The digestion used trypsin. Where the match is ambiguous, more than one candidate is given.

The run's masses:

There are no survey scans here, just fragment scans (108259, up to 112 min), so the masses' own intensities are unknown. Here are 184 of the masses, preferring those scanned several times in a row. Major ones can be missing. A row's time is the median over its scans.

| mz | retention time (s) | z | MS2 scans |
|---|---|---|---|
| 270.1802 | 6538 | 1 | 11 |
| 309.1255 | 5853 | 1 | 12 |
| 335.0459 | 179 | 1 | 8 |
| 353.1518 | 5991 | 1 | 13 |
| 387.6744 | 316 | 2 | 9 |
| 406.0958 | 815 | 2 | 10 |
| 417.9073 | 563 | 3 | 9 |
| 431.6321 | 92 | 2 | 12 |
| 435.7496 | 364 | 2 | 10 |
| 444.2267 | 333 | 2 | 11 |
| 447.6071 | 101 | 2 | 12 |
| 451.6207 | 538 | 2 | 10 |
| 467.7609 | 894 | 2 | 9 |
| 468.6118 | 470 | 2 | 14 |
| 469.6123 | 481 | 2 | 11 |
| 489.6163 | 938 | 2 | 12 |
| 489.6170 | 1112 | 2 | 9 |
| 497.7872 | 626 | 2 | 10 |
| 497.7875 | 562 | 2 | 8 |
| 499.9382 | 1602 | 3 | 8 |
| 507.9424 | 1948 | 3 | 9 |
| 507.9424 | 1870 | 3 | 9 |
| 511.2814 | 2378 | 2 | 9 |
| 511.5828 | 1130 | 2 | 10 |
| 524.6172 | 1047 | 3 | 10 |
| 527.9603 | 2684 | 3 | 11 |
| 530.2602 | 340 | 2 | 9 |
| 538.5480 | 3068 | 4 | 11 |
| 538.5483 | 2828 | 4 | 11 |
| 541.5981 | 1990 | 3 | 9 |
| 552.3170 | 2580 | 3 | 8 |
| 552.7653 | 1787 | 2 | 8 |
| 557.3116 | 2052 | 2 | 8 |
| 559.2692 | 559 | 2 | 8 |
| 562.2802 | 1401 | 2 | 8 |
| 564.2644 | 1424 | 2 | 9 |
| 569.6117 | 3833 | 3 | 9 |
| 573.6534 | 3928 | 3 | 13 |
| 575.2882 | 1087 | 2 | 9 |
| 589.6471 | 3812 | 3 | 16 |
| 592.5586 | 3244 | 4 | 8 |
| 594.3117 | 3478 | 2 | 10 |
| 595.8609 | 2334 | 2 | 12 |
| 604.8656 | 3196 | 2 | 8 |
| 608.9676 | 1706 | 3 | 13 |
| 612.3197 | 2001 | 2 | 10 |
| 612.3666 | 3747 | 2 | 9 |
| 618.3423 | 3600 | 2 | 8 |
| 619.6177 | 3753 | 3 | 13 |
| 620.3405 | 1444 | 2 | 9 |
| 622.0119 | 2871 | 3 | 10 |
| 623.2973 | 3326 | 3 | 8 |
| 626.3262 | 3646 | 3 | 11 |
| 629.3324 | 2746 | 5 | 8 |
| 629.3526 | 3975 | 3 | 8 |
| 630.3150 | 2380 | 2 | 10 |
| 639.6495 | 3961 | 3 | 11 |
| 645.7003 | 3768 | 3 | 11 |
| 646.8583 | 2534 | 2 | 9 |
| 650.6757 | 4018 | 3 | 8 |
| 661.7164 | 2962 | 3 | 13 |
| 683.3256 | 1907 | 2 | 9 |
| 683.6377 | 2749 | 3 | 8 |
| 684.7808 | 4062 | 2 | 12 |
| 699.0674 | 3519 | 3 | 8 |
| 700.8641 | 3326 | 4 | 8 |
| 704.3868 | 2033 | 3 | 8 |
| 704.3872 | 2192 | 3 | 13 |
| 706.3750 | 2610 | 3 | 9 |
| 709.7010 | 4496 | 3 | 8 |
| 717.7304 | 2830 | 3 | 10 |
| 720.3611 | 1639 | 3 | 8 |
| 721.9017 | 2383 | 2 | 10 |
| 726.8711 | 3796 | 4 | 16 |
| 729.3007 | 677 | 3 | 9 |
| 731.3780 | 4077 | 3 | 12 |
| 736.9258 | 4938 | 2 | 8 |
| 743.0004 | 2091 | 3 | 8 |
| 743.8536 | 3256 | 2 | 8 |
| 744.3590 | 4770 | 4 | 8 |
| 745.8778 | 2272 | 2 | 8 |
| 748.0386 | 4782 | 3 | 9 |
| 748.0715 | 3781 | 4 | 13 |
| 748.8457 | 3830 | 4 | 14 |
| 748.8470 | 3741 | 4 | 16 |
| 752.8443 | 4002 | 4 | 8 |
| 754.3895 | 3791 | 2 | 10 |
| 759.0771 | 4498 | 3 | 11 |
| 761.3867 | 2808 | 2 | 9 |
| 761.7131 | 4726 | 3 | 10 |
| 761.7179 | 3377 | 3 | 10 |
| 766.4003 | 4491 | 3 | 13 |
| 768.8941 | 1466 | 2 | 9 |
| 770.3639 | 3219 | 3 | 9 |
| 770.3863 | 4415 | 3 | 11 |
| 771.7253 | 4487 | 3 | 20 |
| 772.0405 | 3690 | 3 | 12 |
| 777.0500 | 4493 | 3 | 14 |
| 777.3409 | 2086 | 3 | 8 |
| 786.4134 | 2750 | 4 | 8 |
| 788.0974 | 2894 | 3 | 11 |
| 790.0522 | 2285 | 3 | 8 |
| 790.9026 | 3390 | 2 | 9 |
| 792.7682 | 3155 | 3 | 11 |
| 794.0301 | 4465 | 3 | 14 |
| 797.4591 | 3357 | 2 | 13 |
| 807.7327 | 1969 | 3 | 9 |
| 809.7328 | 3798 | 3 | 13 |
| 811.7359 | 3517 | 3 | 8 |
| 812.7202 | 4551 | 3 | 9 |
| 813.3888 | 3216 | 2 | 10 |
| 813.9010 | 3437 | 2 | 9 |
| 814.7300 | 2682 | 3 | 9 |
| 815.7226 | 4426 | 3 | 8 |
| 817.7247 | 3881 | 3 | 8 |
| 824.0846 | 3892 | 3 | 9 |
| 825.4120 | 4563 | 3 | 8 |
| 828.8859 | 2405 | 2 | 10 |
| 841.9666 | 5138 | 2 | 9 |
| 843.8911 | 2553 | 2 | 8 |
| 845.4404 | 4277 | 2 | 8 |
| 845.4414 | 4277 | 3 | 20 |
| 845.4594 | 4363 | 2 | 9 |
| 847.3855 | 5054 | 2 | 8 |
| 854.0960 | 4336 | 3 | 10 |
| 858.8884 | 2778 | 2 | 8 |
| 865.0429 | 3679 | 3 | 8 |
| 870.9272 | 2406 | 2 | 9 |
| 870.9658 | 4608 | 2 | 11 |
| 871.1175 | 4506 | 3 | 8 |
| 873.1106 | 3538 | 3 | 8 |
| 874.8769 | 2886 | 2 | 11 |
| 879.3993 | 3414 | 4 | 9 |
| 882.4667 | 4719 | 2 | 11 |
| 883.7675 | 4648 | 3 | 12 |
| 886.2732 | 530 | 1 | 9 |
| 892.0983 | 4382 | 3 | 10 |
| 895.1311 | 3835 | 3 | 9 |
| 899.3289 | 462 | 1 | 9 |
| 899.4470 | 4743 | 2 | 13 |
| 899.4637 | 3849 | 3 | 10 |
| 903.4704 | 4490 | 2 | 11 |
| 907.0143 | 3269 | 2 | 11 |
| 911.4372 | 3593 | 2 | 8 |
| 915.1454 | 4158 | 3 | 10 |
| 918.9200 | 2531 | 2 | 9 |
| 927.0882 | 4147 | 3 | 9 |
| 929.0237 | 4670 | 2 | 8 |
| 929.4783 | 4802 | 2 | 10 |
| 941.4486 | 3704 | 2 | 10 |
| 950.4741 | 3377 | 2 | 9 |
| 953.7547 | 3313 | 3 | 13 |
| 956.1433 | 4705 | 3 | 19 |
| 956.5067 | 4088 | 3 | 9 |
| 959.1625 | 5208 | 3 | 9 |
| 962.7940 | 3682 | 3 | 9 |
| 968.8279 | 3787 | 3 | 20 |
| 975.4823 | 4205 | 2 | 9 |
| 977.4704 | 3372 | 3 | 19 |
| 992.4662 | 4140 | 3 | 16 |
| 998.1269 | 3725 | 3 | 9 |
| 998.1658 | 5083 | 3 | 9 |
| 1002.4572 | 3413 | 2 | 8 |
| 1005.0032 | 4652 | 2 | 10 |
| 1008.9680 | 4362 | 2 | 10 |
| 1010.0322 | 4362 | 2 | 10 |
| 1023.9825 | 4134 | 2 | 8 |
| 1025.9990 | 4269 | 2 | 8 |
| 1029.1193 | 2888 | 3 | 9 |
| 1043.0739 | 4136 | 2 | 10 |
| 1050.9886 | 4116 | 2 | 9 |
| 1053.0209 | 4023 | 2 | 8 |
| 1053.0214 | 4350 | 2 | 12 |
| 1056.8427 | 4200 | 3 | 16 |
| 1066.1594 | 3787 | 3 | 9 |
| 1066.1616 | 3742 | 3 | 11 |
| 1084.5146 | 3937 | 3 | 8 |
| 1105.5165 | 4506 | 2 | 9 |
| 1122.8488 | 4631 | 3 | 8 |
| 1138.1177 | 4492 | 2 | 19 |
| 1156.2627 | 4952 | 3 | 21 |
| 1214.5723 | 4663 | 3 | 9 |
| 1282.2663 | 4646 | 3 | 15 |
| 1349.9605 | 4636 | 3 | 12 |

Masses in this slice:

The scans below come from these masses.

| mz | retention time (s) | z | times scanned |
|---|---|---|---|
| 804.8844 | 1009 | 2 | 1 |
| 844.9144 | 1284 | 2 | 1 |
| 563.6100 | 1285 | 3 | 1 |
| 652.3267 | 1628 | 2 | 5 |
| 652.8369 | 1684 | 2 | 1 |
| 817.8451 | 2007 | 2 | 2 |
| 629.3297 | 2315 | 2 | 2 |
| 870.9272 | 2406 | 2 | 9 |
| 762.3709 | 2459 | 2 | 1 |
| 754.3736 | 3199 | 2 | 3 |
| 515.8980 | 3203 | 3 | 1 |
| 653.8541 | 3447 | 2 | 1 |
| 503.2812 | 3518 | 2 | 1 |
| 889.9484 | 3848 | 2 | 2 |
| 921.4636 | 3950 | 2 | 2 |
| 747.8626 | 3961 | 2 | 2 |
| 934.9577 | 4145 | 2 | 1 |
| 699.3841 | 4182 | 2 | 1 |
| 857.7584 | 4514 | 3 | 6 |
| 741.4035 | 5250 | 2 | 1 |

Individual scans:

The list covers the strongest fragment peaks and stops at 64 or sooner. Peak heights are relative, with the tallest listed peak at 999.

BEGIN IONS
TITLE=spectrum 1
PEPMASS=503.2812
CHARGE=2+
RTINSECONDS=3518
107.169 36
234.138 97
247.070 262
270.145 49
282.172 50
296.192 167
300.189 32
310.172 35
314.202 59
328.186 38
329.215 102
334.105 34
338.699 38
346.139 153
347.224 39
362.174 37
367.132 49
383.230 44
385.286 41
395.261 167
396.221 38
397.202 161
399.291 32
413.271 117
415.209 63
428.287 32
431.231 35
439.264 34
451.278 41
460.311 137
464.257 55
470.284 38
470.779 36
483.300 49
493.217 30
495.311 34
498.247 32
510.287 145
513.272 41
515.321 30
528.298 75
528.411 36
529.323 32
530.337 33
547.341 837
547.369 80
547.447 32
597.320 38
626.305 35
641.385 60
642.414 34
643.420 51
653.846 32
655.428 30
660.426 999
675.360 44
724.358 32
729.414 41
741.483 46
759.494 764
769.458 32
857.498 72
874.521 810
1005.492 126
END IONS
Annotated peaks:
ion	m/z
y_3 +ISK	347.224
y_4 +L	460.311
y_5 +S	547.341
y_6 +I	660.426
y_7 +V	759.494
y_8 +D	874.521
b_2 +MD	247.070
b_3 +V	346.139
y_3-H2O	329.215
y_6-H2O	642.414
y_7-H2O	741.483
y_8-NH3	857.498
int. VIS	300.189
int. DVI	328.186
int. VISL	413.271
Match: MDVISLISK
Est. probability: 99%
Alternatives: none

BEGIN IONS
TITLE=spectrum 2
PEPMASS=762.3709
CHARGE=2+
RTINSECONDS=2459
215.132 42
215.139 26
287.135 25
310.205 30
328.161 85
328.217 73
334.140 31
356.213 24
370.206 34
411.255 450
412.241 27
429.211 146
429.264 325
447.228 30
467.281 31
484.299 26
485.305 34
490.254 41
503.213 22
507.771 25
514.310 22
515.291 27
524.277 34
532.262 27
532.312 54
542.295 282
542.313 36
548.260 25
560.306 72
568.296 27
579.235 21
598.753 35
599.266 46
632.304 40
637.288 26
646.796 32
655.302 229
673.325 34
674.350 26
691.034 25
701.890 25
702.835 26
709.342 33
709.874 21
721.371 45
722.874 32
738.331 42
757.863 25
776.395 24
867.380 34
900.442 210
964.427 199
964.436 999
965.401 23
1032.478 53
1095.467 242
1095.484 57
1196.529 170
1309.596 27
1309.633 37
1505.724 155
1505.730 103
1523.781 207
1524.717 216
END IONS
Annotated peaks:
ion	m/z
y_4	490.254
y_5 +M[Oxidation]	637.288
y_6 +T	738.331
y_7 +E	867.380
y_8 +P	964.436
y_9 +M	1095.484
y_10 +T	1196.529
y_10^2	598.753
y_11 +L	1309.596
y_11^2	655.302
b_2 +TI	215.139
b_3 +L	328.217
b_4 +T	429.264
b_5 +M	560.306
y_2-NH3	287.135
y_11-NH3^2	646.796
y_12-H2O^2	702.835
b_3-H2O	310.205
b_4-H2O	411.255
b_5-H2O	542.295
a_5	532.312
int. M[Oxidation]SV	334.140
Match: TILTMPETM[Oxidation]SVER
Est. probability: 99%
Alternatives: none

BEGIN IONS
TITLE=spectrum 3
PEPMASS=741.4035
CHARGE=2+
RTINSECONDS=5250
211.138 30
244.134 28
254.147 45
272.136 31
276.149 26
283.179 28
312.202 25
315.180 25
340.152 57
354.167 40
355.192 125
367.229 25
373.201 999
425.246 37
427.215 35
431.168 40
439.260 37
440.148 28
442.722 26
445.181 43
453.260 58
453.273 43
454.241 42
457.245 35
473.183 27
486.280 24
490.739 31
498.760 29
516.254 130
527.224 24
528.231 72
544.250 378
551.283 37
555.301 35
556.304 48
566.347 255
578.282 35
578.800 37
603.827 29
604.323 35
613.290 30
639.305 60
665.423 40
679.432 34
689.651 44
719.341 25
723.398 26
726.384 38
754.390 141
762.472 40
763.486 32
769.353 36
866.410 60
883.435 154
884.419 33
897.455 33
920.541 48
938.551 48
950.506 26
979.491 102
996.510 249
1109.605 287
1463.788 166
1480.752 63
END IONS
Annotated peaks:
ion	m/z
y_3 +VGT	276.149
y_4 +P	373.201
y_5 +I	486.280
y_9	938.551
b_4	431.168
b_5 +L	544.250
b_7 +PL	754.390
b_8 +E	883.435
b_9 +L	996.510
b_10 +I	1109.605
y_4-H2O	355.192
y_9-H2O	920.541
b_5-NH3	527.224
b_8-NH3	866.410
b_9-NH3	979.491
a_5	516.254
int. PVG	254.147
int. IPVG	367.229
int. GNC[Carbamidomethyl]L	445.181
int. PLELI	566.347
Match: VGNC[Carbamidomethyl]LPLELIPVGT
Est. probability: 90%
Alternatives: none

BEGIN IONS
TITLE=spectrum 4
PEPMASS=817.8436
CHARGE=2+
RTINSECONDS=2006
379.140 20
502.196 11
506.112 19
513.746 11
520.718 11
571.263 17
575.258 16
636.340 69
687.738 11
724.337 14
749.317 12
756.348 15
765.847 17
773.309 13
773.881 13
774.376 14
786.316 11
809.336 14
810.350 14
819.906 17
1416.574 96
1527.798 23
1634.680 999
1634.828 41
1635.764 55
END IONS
Annotated peaks:
ion	m/z
y_5	636.340
y_8^2 +DFQ	513.746
y_9^2 +D	571.263
y_11 +C[Carbamidomethyl]D	1416.574
b_3 +AFC[Carbamidomethyl]	379.140
y_12-H2O^2	773.309
precursor-NH3^2	809.336
precursor	1634.680
Match: AFC[Carbamidomethyl]DDDFQGFERK
Est. probability: 90%
Alternatives: none

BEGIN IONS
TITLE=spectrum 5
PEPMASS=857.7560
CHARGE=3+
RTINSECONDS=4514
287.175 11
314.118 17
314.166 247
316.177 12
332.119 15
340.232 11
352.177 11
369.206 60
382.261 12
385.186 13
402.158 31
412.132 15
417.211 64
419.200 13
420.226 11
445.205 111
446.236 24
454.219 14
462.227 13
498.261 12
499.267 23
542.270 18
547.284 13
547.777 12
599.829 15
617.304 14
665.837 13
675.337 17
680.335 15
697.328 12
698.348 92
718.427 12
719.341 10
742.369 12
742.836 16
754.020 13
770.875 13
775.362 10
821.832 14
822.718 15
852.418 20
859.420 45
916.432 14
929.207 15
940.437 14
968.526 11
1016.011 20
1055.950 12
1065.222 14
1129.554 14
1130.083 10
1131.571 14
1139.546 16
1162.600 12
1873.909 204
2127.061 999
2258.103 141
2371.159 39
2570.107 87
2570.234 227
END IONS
Annotated peaks:
ion	m/z
y_4	446.236
y_5 +T	547.284
y_6 +Q	675.337
y_10	1131.571
y_12^2 +FD	697.328
y_14^2 +GV	775.362
y_17 +PQV	1873.909
y_20 +PGV	2127.061
y_21 +M	2258.103
y_21^2	1129.554
y_22 +L	2371.159
b_3 +AEL	314.166
b_4 +M	445.205
b_5 +P	542.270
b_7 +GV	698.348
b_7-H2O	680.335
b_18-NH3^2	940.437
a_4	417.211
int. MPGV	385.186
Match: AELMPGVPQVGVFDTAFHQTMPAK
Est. probability: 90%
Alternatives: none

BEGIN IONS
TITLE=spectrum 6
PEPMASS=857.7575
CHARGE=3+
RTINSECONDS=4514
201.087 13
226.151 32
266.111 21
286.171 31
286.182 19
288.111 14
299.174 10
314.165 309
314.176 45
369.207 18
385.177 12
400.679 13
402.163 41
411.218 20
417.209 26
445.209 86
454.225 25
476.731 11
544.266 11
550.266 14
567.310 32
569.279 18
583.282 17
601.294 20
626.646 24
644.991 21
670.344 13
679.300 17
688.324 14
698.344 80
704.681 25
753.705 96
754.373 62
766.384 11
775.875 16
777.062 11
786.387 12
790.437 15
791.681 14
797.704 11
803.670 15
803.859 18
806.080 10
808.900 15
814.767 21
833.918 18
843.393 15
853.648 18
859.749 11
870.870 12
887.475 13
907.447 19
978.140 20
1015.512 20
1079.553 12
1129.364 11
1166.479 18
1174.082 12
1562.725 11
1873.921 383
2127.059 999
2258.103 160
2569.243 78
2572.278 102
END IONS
The same precursor as scan 5 and at about the same time. Shared peaks include that scan's b_4, b_7, y_17, y_20 and y_21.
Annotated peaks:
ion	m/z
y_17	1873.921
y_19^2 +GV	1015.512
y_20 +P	2127.059
y_21 +M	2258.103
b_2 +AE	201.087
b_4 +LM	445.209
b_7 +PGV	698.344
b_11	1079.553
y_12-H2O^2	688.324
a_3	286.171
Match: AELMPGVPQVGVFDTAFHQTMPAK
Est. probability: 90%
Alternatives: none

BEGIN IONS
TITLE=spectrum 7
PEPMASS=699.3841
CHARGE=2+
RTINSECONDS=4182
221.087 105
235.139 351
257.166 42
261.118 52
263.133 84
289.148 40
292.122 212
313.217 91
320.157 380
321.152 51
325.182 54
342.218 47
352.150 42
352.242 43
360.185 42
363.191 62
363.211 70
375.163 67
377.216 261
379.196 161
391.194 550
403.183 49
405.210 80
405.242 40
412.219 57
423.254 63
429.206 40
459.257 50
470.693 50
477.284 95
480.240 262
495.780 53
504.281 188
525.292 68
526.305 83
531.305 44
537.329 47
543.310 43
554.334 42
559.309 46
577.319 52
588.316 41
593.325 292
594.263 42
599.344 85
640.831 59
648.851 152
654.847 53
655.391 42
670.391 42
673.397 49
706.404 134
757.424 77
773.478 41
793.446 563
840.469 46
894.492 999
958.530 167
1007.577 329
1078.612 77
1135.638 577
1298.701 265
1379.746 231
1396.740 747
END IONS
Annotated peaks:
ion	m/z
y_3 +TMK	379.196
y_4 +T	480.240
y_5 +L	593.325
y_6 +I	706.404
y_7 +S	793.446
y_8 +T	894.492
y_9 +L	1007.577
y_10 +A	1078.612
y_11 +G	1135.638
y_12 +Y	1298.701
b_3 +VYG	320.157
b_4 +A	391.194
b_5 +L	504.281
y_9-NH3^2	495.780
y_10-NH3^2	531.305
y_11-H2O^2	559.309
int. YGAL	405.210
Match: VYGALTSILTTMK
Est. probability: 99%
Alternatives: none

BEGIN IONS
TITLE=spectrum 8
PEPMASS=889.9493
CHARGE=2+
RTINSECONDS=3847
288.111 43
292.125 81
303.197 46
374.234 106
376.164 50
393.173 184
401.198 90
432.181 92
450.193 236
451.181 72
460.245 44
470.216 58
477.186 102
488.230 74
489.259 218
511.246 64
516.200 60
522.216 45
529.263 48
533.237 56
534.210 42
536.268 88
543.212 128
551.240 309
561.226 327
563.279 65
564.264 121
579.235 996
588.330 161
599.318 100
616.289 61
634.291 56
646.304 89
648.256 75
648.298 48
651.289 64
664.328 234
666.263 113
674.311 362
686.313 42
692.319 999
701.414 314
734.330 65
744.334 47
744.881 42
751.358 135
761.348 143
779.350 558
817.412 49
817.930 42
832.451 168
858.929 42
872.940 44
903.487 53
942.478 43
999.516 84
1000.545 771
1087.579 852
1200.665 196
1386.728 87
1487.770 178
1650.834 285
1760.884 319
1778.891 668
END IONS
Annotated peaks:
ion	m/z
y_3 +GVK	303.197
y_4 +A	374.234
y_5 +D	489.259
y_6 +V	588.330
y_7 +L	701.414
y_8 +M	832.451
y_9 +A	903.487
y_10 +P	1000.545
y_11 +S	1087.579
y_12 +I	1200.665
y_14 +GE	1386.728
y_15 +T	1487.770
y_16 +Y	1650.834
b_3 +GAY	292.125
b_4 +T	393.173
b_5 +G	450.193
b_6 +E	579.235
b_7 +I	692.319
b_8 +S	779.350
y_16-NH3^2	817.412
b_5-H2O	432.181
b_6-H2O	561.226
b_7-H2O	674.311
b_8-H2O	761.348
a_6	551.240
a_7	664.328
a_8	751.358
precursor	1778.891
int. TGEI	401.198
int. YTGE	451.181
Match: GAYTGEISPAMLVDAGVK
Est. probability: 99%
Alternatives: none

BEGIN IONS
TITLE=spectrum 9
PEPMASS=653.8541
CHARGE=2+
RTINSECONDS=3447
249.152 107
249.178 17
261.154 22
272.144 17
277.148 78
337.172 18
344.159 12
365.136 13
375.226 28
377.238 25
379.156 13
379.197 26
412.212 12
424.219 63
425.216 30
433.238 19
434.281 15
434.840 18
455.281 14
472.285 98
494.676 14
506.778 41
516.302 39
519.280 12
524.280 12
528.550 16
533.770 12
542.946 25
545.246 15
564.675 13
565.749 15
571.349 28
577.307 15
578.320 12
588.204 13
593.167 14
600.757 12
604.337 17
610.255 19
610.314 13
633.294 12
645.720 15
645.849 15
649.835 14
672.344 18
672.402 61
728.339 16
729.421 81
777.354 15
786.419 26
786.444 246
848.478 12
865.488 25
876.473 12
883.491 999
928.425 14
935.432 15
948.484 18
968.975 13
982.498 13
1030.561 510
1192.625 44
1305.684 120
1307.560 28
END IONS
Annotated peaks:
ion	m/z
y_3 +SLR	375.226
y_4 +P	472.285
y_5 +V	571.349
y_6 +T	672.402
y_7 +G	729.421
y_8 +G	786.444
y_9 +P	883.491
y_10 +F	1030.561
b_2 +YI	277.148
b_3 +F	424.219
y_9-H2O	865.488
y_9-H2O^2	433.238
y_10-H2O^2	506.778
Match: YIFPGGTVPSLR
Est. probability: 99%
Alternatives: none

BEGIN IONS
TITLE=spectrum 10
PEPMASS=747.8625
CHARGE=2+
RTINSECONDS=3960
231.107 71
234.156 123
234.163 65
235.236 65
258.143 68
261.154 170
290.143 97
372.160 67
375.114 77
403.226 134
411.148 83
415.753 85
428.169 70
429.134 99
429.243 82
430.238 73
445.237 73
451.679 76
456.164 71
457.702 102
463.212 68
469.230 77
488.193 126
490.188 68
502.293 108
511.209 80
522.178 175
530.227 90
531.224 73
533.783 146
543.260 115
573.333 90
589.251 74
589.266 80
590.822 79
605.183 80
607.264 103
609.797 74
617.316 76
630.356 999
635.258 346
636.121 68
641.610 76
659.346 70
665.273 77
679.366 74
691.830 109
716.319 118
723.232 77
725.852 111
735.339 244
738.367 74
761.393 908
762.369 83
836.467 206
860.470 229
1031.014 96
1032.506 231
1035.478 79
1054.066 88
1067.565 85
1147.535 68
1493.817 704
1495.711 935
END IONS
Annotated peaks:
ion	m/z
y_2 +DR	290.143
y_3 +L	403.226
y_4 +V	502.293
y_5 +A	573.333
y_6 +G	630.356
y_7 +M	761.393
y_8 +V	860.470
y_10 +GD	1032.506
y_11 +D	1147.535
b_2 +LF	261.154
b_4 +SD	463.212
b_6 +GD	635.258
b_7-H2O	716.319
a_6	607.264
int. SDGD	375.114
Match: LFSDGDVMGAVLDR
Est. probability: 99%
Alternatives: none

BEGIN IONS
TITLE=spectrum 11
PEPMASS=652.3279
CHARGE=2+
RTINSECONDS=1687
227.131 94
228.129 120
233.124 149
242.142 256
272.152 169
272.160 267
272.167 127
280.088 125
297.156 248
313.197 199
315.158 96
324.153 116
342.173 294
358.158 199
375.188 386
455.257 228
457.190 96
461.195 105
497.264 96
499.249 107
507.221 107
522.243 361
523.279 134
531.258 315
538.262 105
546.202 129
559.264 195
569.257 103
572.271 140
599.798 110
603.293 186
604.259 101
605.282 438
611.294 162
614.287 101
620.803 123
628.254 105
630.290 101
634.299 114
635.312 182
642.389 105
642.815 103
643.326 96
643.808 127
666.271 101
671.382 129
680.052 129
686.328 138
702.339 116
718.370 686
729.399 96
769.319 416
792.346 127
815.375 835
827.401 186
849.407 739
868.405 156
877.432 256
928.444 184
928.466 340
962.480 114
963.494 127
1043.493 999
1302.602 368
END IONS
Annotated peaks:
ion	m/z
y_6	605.282
y_7 +I	718.370
y_8 +M	849.407
y_9 +I	962.480
b_2 +LN	228.129
b_3 +N	342.173
b_4 +I	455.257
b_8	928.444
precursor-H2O^2	643.326
precursor-NH3^2	643.808
Match: LNNIMIDNATGK
Est. probability: 80%
Alternatives: none

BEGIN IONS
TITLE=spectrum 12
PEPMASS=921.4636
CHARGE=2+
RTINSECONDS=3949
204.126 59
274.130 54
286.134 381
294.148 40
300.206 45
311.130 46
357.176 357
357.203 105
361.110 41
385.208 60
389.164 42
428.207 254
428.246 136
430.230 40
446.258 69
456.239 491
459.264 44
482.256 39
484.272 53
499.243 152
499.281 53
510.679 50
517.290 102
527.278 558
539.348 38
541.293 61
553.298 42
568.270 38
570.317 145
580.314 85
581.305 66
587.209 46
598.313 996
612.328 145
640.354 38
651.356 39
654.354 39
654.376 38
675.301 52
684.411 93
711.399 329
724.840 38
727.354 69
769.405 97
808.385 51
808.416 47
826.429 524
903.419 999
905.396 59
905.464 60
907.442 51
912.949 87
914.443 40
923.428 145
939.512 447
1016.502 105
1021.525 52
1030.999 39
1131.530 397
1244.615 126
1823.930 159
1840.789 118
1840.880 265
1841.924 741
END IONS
Annotated peaks:
ion	m/z
y_4	446.258
y_5 +A	517.290
y_8 +PC[Carbamidomethyl]E	903.419
y_9 +I	1016.502
y_10 +D	1131.530
y_11 +L	1244.615
b_3 +VAD	286.134
b_4 +V	385.208
b_5 +A	456.239
b_6 +A	527.278
b_7 +A	598.313
b_8 +L	711.399
b_9 +D	826.429
b_10 +I	939.512
y_4-H2O	428.246
y_5-H2O	499.281
b_7-H2O	580.314
b_9-H2O	808.416
precursor-NH3^2	912.949
precursor	1841.924
int. ADVA	357.176
int. PC[Carbamidomethyl]EAE	587.209
Match: VADVAAALDIPC[Carbamidomethyl]EAELGK
Est. probability: 99%
Alternatives: none

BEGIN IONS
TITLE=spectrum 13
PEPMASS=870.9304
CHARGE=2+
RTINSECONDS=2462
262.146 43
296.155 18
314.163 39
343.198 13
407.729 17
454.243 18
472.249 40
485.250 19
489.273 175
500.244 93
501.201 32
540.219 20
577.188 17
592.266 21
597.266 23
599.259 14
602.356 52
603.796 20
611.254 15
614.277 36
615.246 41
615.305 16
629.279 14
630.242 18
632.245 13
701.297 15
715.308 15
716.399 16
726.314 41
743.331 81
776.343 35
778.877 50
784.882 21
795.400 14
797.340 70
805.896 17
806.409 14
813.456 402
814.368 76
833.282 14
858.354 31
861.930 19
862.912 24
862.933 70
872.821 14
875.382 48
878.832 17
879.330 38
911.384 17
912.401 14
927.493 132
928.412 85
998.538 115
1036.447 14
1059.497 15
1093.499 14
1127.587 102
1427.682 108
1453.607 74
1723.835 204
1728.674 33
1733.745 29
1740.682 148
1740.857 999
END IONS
Annotated peaks:
ion	m/z
y_2 +SR	262.146
y_4 +QV	489.273
y_5 +I	602.356
y_6 +N	716.399
y_7 +P	813.456
y_8 +N	927.493
y_9 +A	998.538
y_10 +E	1127.587
y_12 +WN	1427.682
y_13^2 +E	778.877
b_3 +LAE	314.163
b_4 +W	500.244
b_5 +N	614.277
b_6 +E	743.331
b_7 +A	814.368
b_8 +N	928.412
y_4-NH3	472.249
y_14-NH3^2	805.896
b_3-H2O	296.155
b_5-NH3	597.266
b_6-NH3	726.314
b_7-NH3	797.340
b_8-NH3	911.384
precursor-H2O^2	861.930
precursor	1740.857
Match: LAEWNEANPNIQVSR
Est. probability: 99%
Alternatives: none

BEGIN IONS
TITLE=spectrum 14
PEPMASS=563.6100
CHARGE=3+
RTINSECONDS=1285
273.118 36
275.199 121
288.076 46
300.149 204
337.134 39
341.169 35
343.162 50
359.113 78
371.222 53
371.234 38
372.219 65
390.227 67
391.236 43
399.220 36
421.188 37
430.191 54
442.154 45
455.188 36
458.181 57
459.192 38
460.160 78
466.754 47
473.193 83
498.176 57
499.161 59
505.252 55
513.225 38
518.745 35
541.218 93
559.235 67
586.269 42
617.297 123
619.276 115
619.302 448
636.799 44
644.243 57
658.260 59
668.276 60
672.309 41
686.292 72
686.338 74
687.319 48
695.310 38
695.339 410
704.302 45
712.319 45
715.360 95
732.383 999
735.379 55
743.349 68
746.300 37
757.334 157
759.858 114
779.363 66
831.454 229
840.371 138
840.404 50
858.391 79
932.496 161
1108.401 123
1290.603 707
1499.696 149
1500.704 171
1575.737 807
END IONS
Annotated peaks:
ion	m/z
y_3 +DKK	390.227
y_4 +D	505.252
y_5 +N	619.302
y_6 +I	732.383
y_7 +V	831.454
y_8 +T	932.496
y_8^2	466.754
y_11^2 +DDA	617.297
y_12 +G	1290.603
y_13^2 +V	695.339
y_14^2 +E	759.858
y_15 +G	1575.737
b_3 +LGE	300.149
b_4 +V	399.220
b_7 +GDD	686.292
b_8 +A	757.334
b_9 +T	858.391
y_3-H2O	372.219
y_6-NH3	715.360
y_12-H2O^2	636.799
y_13-H2O^2	686.338
y_14-H2O	1500.704
y_15-H2O^2	779.363
b_7-H2O	668.276
b_9-H2O	840.371
int. NDDK	473.193
Match: LGEVGDDATVINDDKK
Est. probability: 99%
Alternatives: none

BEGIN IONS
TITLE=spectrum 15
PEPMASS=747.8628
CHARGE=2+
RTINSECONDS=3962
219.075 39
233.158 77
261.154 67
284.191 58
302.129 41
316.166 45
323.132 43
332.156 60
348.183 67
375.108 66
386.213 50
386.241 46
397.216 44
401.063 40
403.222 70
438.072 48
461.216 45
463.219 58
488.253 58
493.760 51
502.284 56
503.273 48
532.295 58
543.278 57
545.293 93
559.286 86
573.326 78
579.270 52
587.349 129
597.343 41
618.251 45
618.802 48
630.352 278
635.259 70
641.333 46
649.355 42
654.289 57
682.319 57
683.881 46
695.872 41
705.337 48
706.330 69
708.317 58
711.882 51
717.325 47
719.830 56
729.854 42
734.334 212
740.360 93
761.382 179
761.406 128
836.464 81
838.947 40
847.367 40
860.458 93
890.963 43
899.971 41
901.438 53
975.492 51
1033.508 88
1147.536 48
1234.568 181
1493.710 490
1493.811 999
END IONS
Same precursor as scan 10 and at about the same time. Recurring here: scan 10's b_4, b_6, y_3, y_5, y_6, y_7, y_8 and y_11.
Annotated peaks:
ion	m/z
y_3 +LDR	403.222
y_5 +AV	573.326
y_6 +G	630.352
y_7 +M	761.406
y_8 +V	860.458
y_9 +D	975.492
y_9^2	488.253
y_11 +DG	1147.536
y_12 +S	1234.568
b_4	463.219
b_6 +GD	635.259
b_7 +V	734.334
y_13-H2O^2	682.319
b_8-H2O	847.367
Match: LFSDGDVMGAVLDR
Est. probability: 99%
Alternatives: none

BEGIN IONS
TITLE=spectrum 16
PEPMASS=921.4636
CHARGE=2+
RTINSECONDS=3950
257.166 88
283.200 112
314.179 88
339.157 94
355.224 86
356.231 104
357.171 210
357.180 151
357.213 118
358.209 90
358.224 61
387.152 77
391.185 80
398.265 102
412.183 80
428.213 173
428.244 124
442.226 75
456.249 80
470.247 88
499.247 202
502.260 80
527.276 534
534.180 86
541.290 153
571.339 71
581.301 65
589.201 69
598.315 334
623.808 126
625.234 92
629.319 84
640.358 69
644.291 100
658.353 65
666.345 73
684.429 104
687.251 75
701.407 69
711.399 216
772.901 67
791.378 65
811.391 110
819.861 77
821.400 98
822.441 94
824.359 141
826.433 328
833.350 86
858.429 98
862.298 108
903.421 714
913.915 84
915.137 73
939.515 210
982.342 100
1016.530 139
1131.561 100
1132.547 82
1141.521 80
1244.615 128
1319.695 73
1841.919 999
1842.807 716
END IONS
Same precursor as scan 12 and at about the same time. The peaks in common include scan 12's b_5, b_6, b_7, b_8, b_9, b_10, y_8 and y_11.
Annotated peaks:
ion	m/z
y_8	903.421
y_11 +LDI	1244.615
b_5	456.249
b_6 +A	527.276
b_7 +A	598.315
b_8 +L	711.399
b_9 +D	826.433
b_10 +I	939.515
y_4-H2O	428.244
y_6-NH3	629.319
precursor	1841.919
Match: VADVAAALDIPC[Carbamidomethyl]EAELGK
Est. probability: 90%
Alternatives: none

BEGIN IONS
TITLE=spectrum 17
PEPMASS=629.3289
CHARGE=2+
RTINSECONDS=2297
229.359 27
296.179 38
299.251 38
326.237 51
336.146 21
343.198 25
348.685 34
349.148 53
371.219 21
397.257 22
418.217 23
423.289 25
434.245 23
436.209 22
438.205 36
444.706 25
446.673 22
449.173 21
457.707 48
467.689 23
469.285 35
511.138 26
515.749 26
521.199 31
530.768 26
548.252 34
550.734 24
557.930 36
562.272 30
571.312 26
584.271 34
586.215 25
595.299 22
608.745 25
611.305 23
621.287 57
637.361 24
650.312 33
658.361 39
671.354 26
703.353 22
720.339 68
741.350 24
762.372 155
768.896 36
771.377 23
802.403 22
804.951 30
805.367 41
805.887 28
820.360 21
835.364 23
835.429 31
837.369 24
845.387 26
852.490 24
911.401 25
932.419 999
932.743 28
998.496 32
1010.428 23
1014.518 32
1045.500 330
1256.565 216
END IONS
Annotated peaks:
ion	m/z
y_4	562.272
y_6 +AS	720.339
y_7 +D	835.364
y_8 +P	932.419
y_9 +I	1045.500
b_3 +IVI	326.237
b_4 +P	423.289
y_8-H2O^2	457.707
Match: IVIPDASINC[Carbamidomethyl]R
Est. probability: 99%
Alternatives: none

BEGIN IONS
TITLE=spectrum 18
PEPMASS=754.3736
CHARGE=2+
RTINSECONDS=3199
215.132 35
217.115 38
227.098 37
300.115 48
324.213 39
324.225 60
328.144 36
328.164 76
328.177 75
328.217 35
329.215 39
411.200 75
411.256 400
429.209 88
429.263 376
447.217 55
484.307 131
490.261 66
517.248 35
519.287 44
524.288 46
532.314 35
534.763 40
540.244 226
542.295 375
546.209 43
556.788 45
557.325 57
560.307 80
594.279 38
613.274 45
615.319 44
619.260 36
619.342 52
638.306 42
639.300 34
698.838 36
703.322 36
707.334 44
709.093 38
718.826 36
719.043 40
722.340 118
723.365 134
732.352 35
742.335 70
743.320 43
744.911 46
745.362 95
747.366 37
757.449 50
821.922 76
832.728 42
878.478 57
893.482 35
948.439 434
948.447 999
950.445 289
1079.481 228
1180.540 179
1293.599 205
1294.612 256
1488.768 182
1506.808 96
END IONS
Relative to scan 2, this peptide measures about 15.99 Da lighter. Shared peaks include that scan's b_3, b_4, b_5 and y_4. Moved by the same mass: that scan's y_6 to 722.340, y_8 to 948.447, y_9 to 1079.481, y_10 to 1180.540, y_11 to 1293.599.
Annotated peaks:
ion	m/z
y_4	490.261
y_6 +TM	722.340
y_8 +PE	948.447
y_9 +M	1079.481
y_9^2	540.244
y_10 +T	1180.540
y_11 +L	1293.599
b_3 +TIL	328.217
b_4 +T	429.263
b_5 +M	560.307
y_11-H2O^2	638.306
b_4-H2O	411.256
b_5-H2O	542.295
a_5	532.314
precursor-H2O^2	745.362
y_11+i	1294.612
Match: TILTMPETMSVER
Est. probability: 99%
Alternatives: none

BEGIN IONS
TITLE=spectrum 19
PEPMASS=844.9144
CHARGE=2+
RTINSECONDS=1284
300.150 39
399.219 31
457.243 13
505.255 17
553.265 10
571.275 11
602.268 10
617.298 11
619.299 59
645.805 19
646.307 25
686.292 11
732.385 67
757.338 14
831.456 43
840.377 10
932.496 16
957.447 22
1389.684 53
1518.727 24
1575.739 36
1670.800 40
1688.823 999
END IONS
The same neutral mass as scan 14, at another charge and at about the same time. The peaks in common include scan 14's b_8, y_4, y_5, y_6, y_7, y_8, y_11^2 and y_15.
Annotated peaks:
ion	m/z
y_4	505.255
y_5 +N	619.299
y_6 +I	732.385
y_7 +V	831.456
y_8 +T	932.496
y_11^2 +DDA	617.298
y_12^2 +G	645.805
y_13 +V	1389.684
y_14 +E	1518.727
y_15 +G	1575.739
b_3 +LGE	300.150
b_4 +V	399.219
b_6 +GD	571.275
b_7 +D	686.292
b_8 +A	757.338
b_10 +TV	957.447
y_5-NH3	602.268
b_6-H2O	553.265
b_9-H2O	840.377
precursor	1688.823
y_12^2+i	646.307
Match: LGEVGDDATVINDDKK
Est. probability: 99%
Alternatives: none

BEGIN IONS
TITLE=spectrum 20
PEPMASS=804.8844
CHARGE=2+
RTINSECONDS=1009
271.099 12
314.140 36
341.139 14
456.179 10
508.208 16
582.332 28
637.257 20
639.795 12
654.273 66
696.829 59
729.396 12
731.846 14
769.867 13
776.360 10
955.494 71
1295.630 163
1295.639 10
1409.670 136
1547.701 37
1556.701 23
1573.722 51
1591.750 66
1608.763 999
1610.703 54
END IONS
Annotated peaks:
ion	m/z
y_5	582.332
y_6 +F	729.396
y_8 +PE	955.494
y_11 +PNE	1295.639
y_12 +N	1409.670
b_3 +AQN	314.140
b_6 +PNE	654.273
b_13^2	731.846
y_11-NH3^2	639.795
y_12-NH3^2	696.829
b_5-NH3	508.208
b_6-NH3	637.257
precursor	1608.763
Match: AQNPNEPEFHQAVK
Est. probability: 90%
Alternatives: none

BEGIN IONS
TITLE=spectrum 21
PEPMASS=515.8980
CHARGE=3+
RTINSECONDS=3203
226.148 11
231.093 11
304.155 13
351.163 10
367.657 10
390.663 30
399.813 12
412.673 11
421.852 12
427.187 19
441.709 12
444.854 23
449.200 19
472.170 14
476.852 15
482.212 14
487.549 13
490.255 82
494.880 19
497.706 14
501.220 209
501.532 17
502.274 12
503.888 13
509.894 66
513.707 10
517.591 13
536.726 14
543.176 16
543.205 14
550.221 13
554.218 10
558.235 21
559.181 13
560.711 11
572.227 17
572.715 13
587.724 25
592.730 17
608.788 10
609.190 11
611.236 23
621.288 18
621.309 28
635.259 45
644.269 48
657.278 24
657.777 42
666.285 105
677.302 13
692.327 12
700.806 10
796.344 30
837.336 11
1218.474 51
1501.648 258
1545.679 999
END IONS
Annotated peaks:
ion	m/z
y_4	490.255
y_5 +M	621.309
y_10	1218.474
y_11^2 +L	666.285
y_9-H2O^2	550.221
y_11-H2O^2	657.278
y_11-NH3^2	657.777
precursor-H2O^3	509.894
Match: TILTMPETMSVER with a calcium ion in place of two protons (+37.947 Da) (unlocalised)
Est. probability: 35%
Alternatives: none

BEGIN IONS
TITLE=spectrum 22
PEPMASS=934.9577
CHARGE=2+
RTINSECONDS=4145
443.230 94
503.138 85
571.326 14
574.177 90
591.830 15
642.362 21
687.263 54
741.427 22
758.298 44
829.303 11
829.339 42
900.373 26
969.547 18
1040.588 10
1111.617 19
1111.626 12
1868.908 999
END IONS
Annotated peaks:
ion	m/z
y_4	443.230
y_5 +K	571.326
y_6 +A	642.362
y_7 +V	741.427
y_9 +ID	969.547
y_10 +A	1040.588
y_11 +A	1111.626
y_12^2 +A	591.830
b_4	503.138
b_5 +A	574.177
b_6 +L	687.263
b_7 +A	758.298
b_8 +A	829.339
b_9 +A	900.373
precursor	1868.908
Match: C[Pyro-carbamidomethyl]TEEALAAAIDVAKPGNR
Est. probability: 70%
Alternatives: none

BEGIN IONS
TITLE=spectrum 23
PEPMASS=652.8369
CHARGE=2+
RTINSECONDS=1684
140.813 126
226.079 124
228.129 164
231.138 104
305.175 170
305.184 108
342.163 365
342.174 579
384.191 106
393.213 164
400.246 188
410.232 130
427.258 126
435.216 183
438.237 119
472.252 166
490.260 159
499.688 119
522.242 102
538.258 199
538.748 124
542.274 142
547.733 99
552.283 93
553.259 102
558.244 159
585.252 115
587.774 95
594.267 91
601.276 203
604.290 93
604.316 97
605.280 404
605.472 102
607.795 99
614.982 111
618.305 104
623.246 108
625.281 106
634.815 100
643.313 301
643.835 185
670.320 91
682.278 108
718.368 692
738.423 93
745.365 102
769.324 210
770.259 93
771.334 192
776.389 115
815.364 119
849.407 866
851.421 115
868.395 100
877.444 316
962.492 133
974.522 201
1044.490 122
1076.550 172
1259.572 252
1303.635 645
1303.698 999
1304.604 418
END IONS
Annotated peaks:
ion	m/z
y_3 +TGK	305.184
y_5 +NA	490.260
y_6 +D	605.280
y_7 +I	718.368
y_8 +M	849.407
y_9 +I	962.492
y_10 +N	1076.550
b_2 +LN	228.129
b_3 +N	342.174
y_5-H2O	472.252
b_4-NH3	438.237
Match: LNNIMIDNATGK with an M+1 precursor
Est. probability: 99%
Alternatives: none

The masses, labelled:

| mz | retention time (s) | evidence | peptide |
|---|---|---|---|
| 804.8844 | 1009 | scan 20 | AQNPNEPEFHQAVK |
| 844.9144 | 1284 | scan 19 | LGEVGDDATVINDDKK |
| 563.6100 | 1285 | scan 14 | LGEVGDDATVINDDKK |
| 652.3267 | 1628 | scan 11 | LNNIMIDNATGK (uncertain) |
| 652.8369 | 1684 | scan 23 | LNNIMIDNATGK with an M+1 precursor |
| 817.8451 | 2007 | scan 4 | AFC[Carbamidomethyl]DDDFQGFERK |
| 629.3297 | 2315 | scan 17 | IVIPDASINC[Carbamidomethyl]R |
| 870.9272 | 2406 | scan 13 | LAEWNEANPNIQVSR |
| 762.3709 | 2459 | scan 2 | TILTMPETM[Oxidation]SVER |
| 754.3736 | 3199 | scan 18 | TILTMPETMSVER |
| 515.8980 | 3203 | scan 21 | TILTMPETMSVER + a calcium ion in place of two protons (+37.947 Da) (site open) (only a guess) |
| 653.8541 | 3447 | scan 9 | YIFPGGTVPSLR |
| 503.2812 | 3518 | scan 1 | MDVISLISK |
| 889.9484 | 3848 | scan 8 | GAYTGEISPAMLVDAGVK |
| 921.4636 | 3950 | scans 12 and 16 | VADVAAALDIPC[Carbamidomethyl]EAELGK |
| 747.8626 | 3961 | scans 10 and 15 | LFSDGDVMGAVLDR |
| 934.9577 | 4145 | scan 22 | C[Pyro-carbamidomethyl]TEEALAAAIDVAKPGNR (uncertain) |
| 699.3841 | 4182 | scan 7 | VYGALTSILTTMK |
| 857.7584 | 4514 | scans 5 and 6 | AELMPGVPQVGVFDTAFHQTMPAK |
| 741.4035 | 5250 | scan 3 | VGNC[Carbamidomethyl]LPLELIPVGT |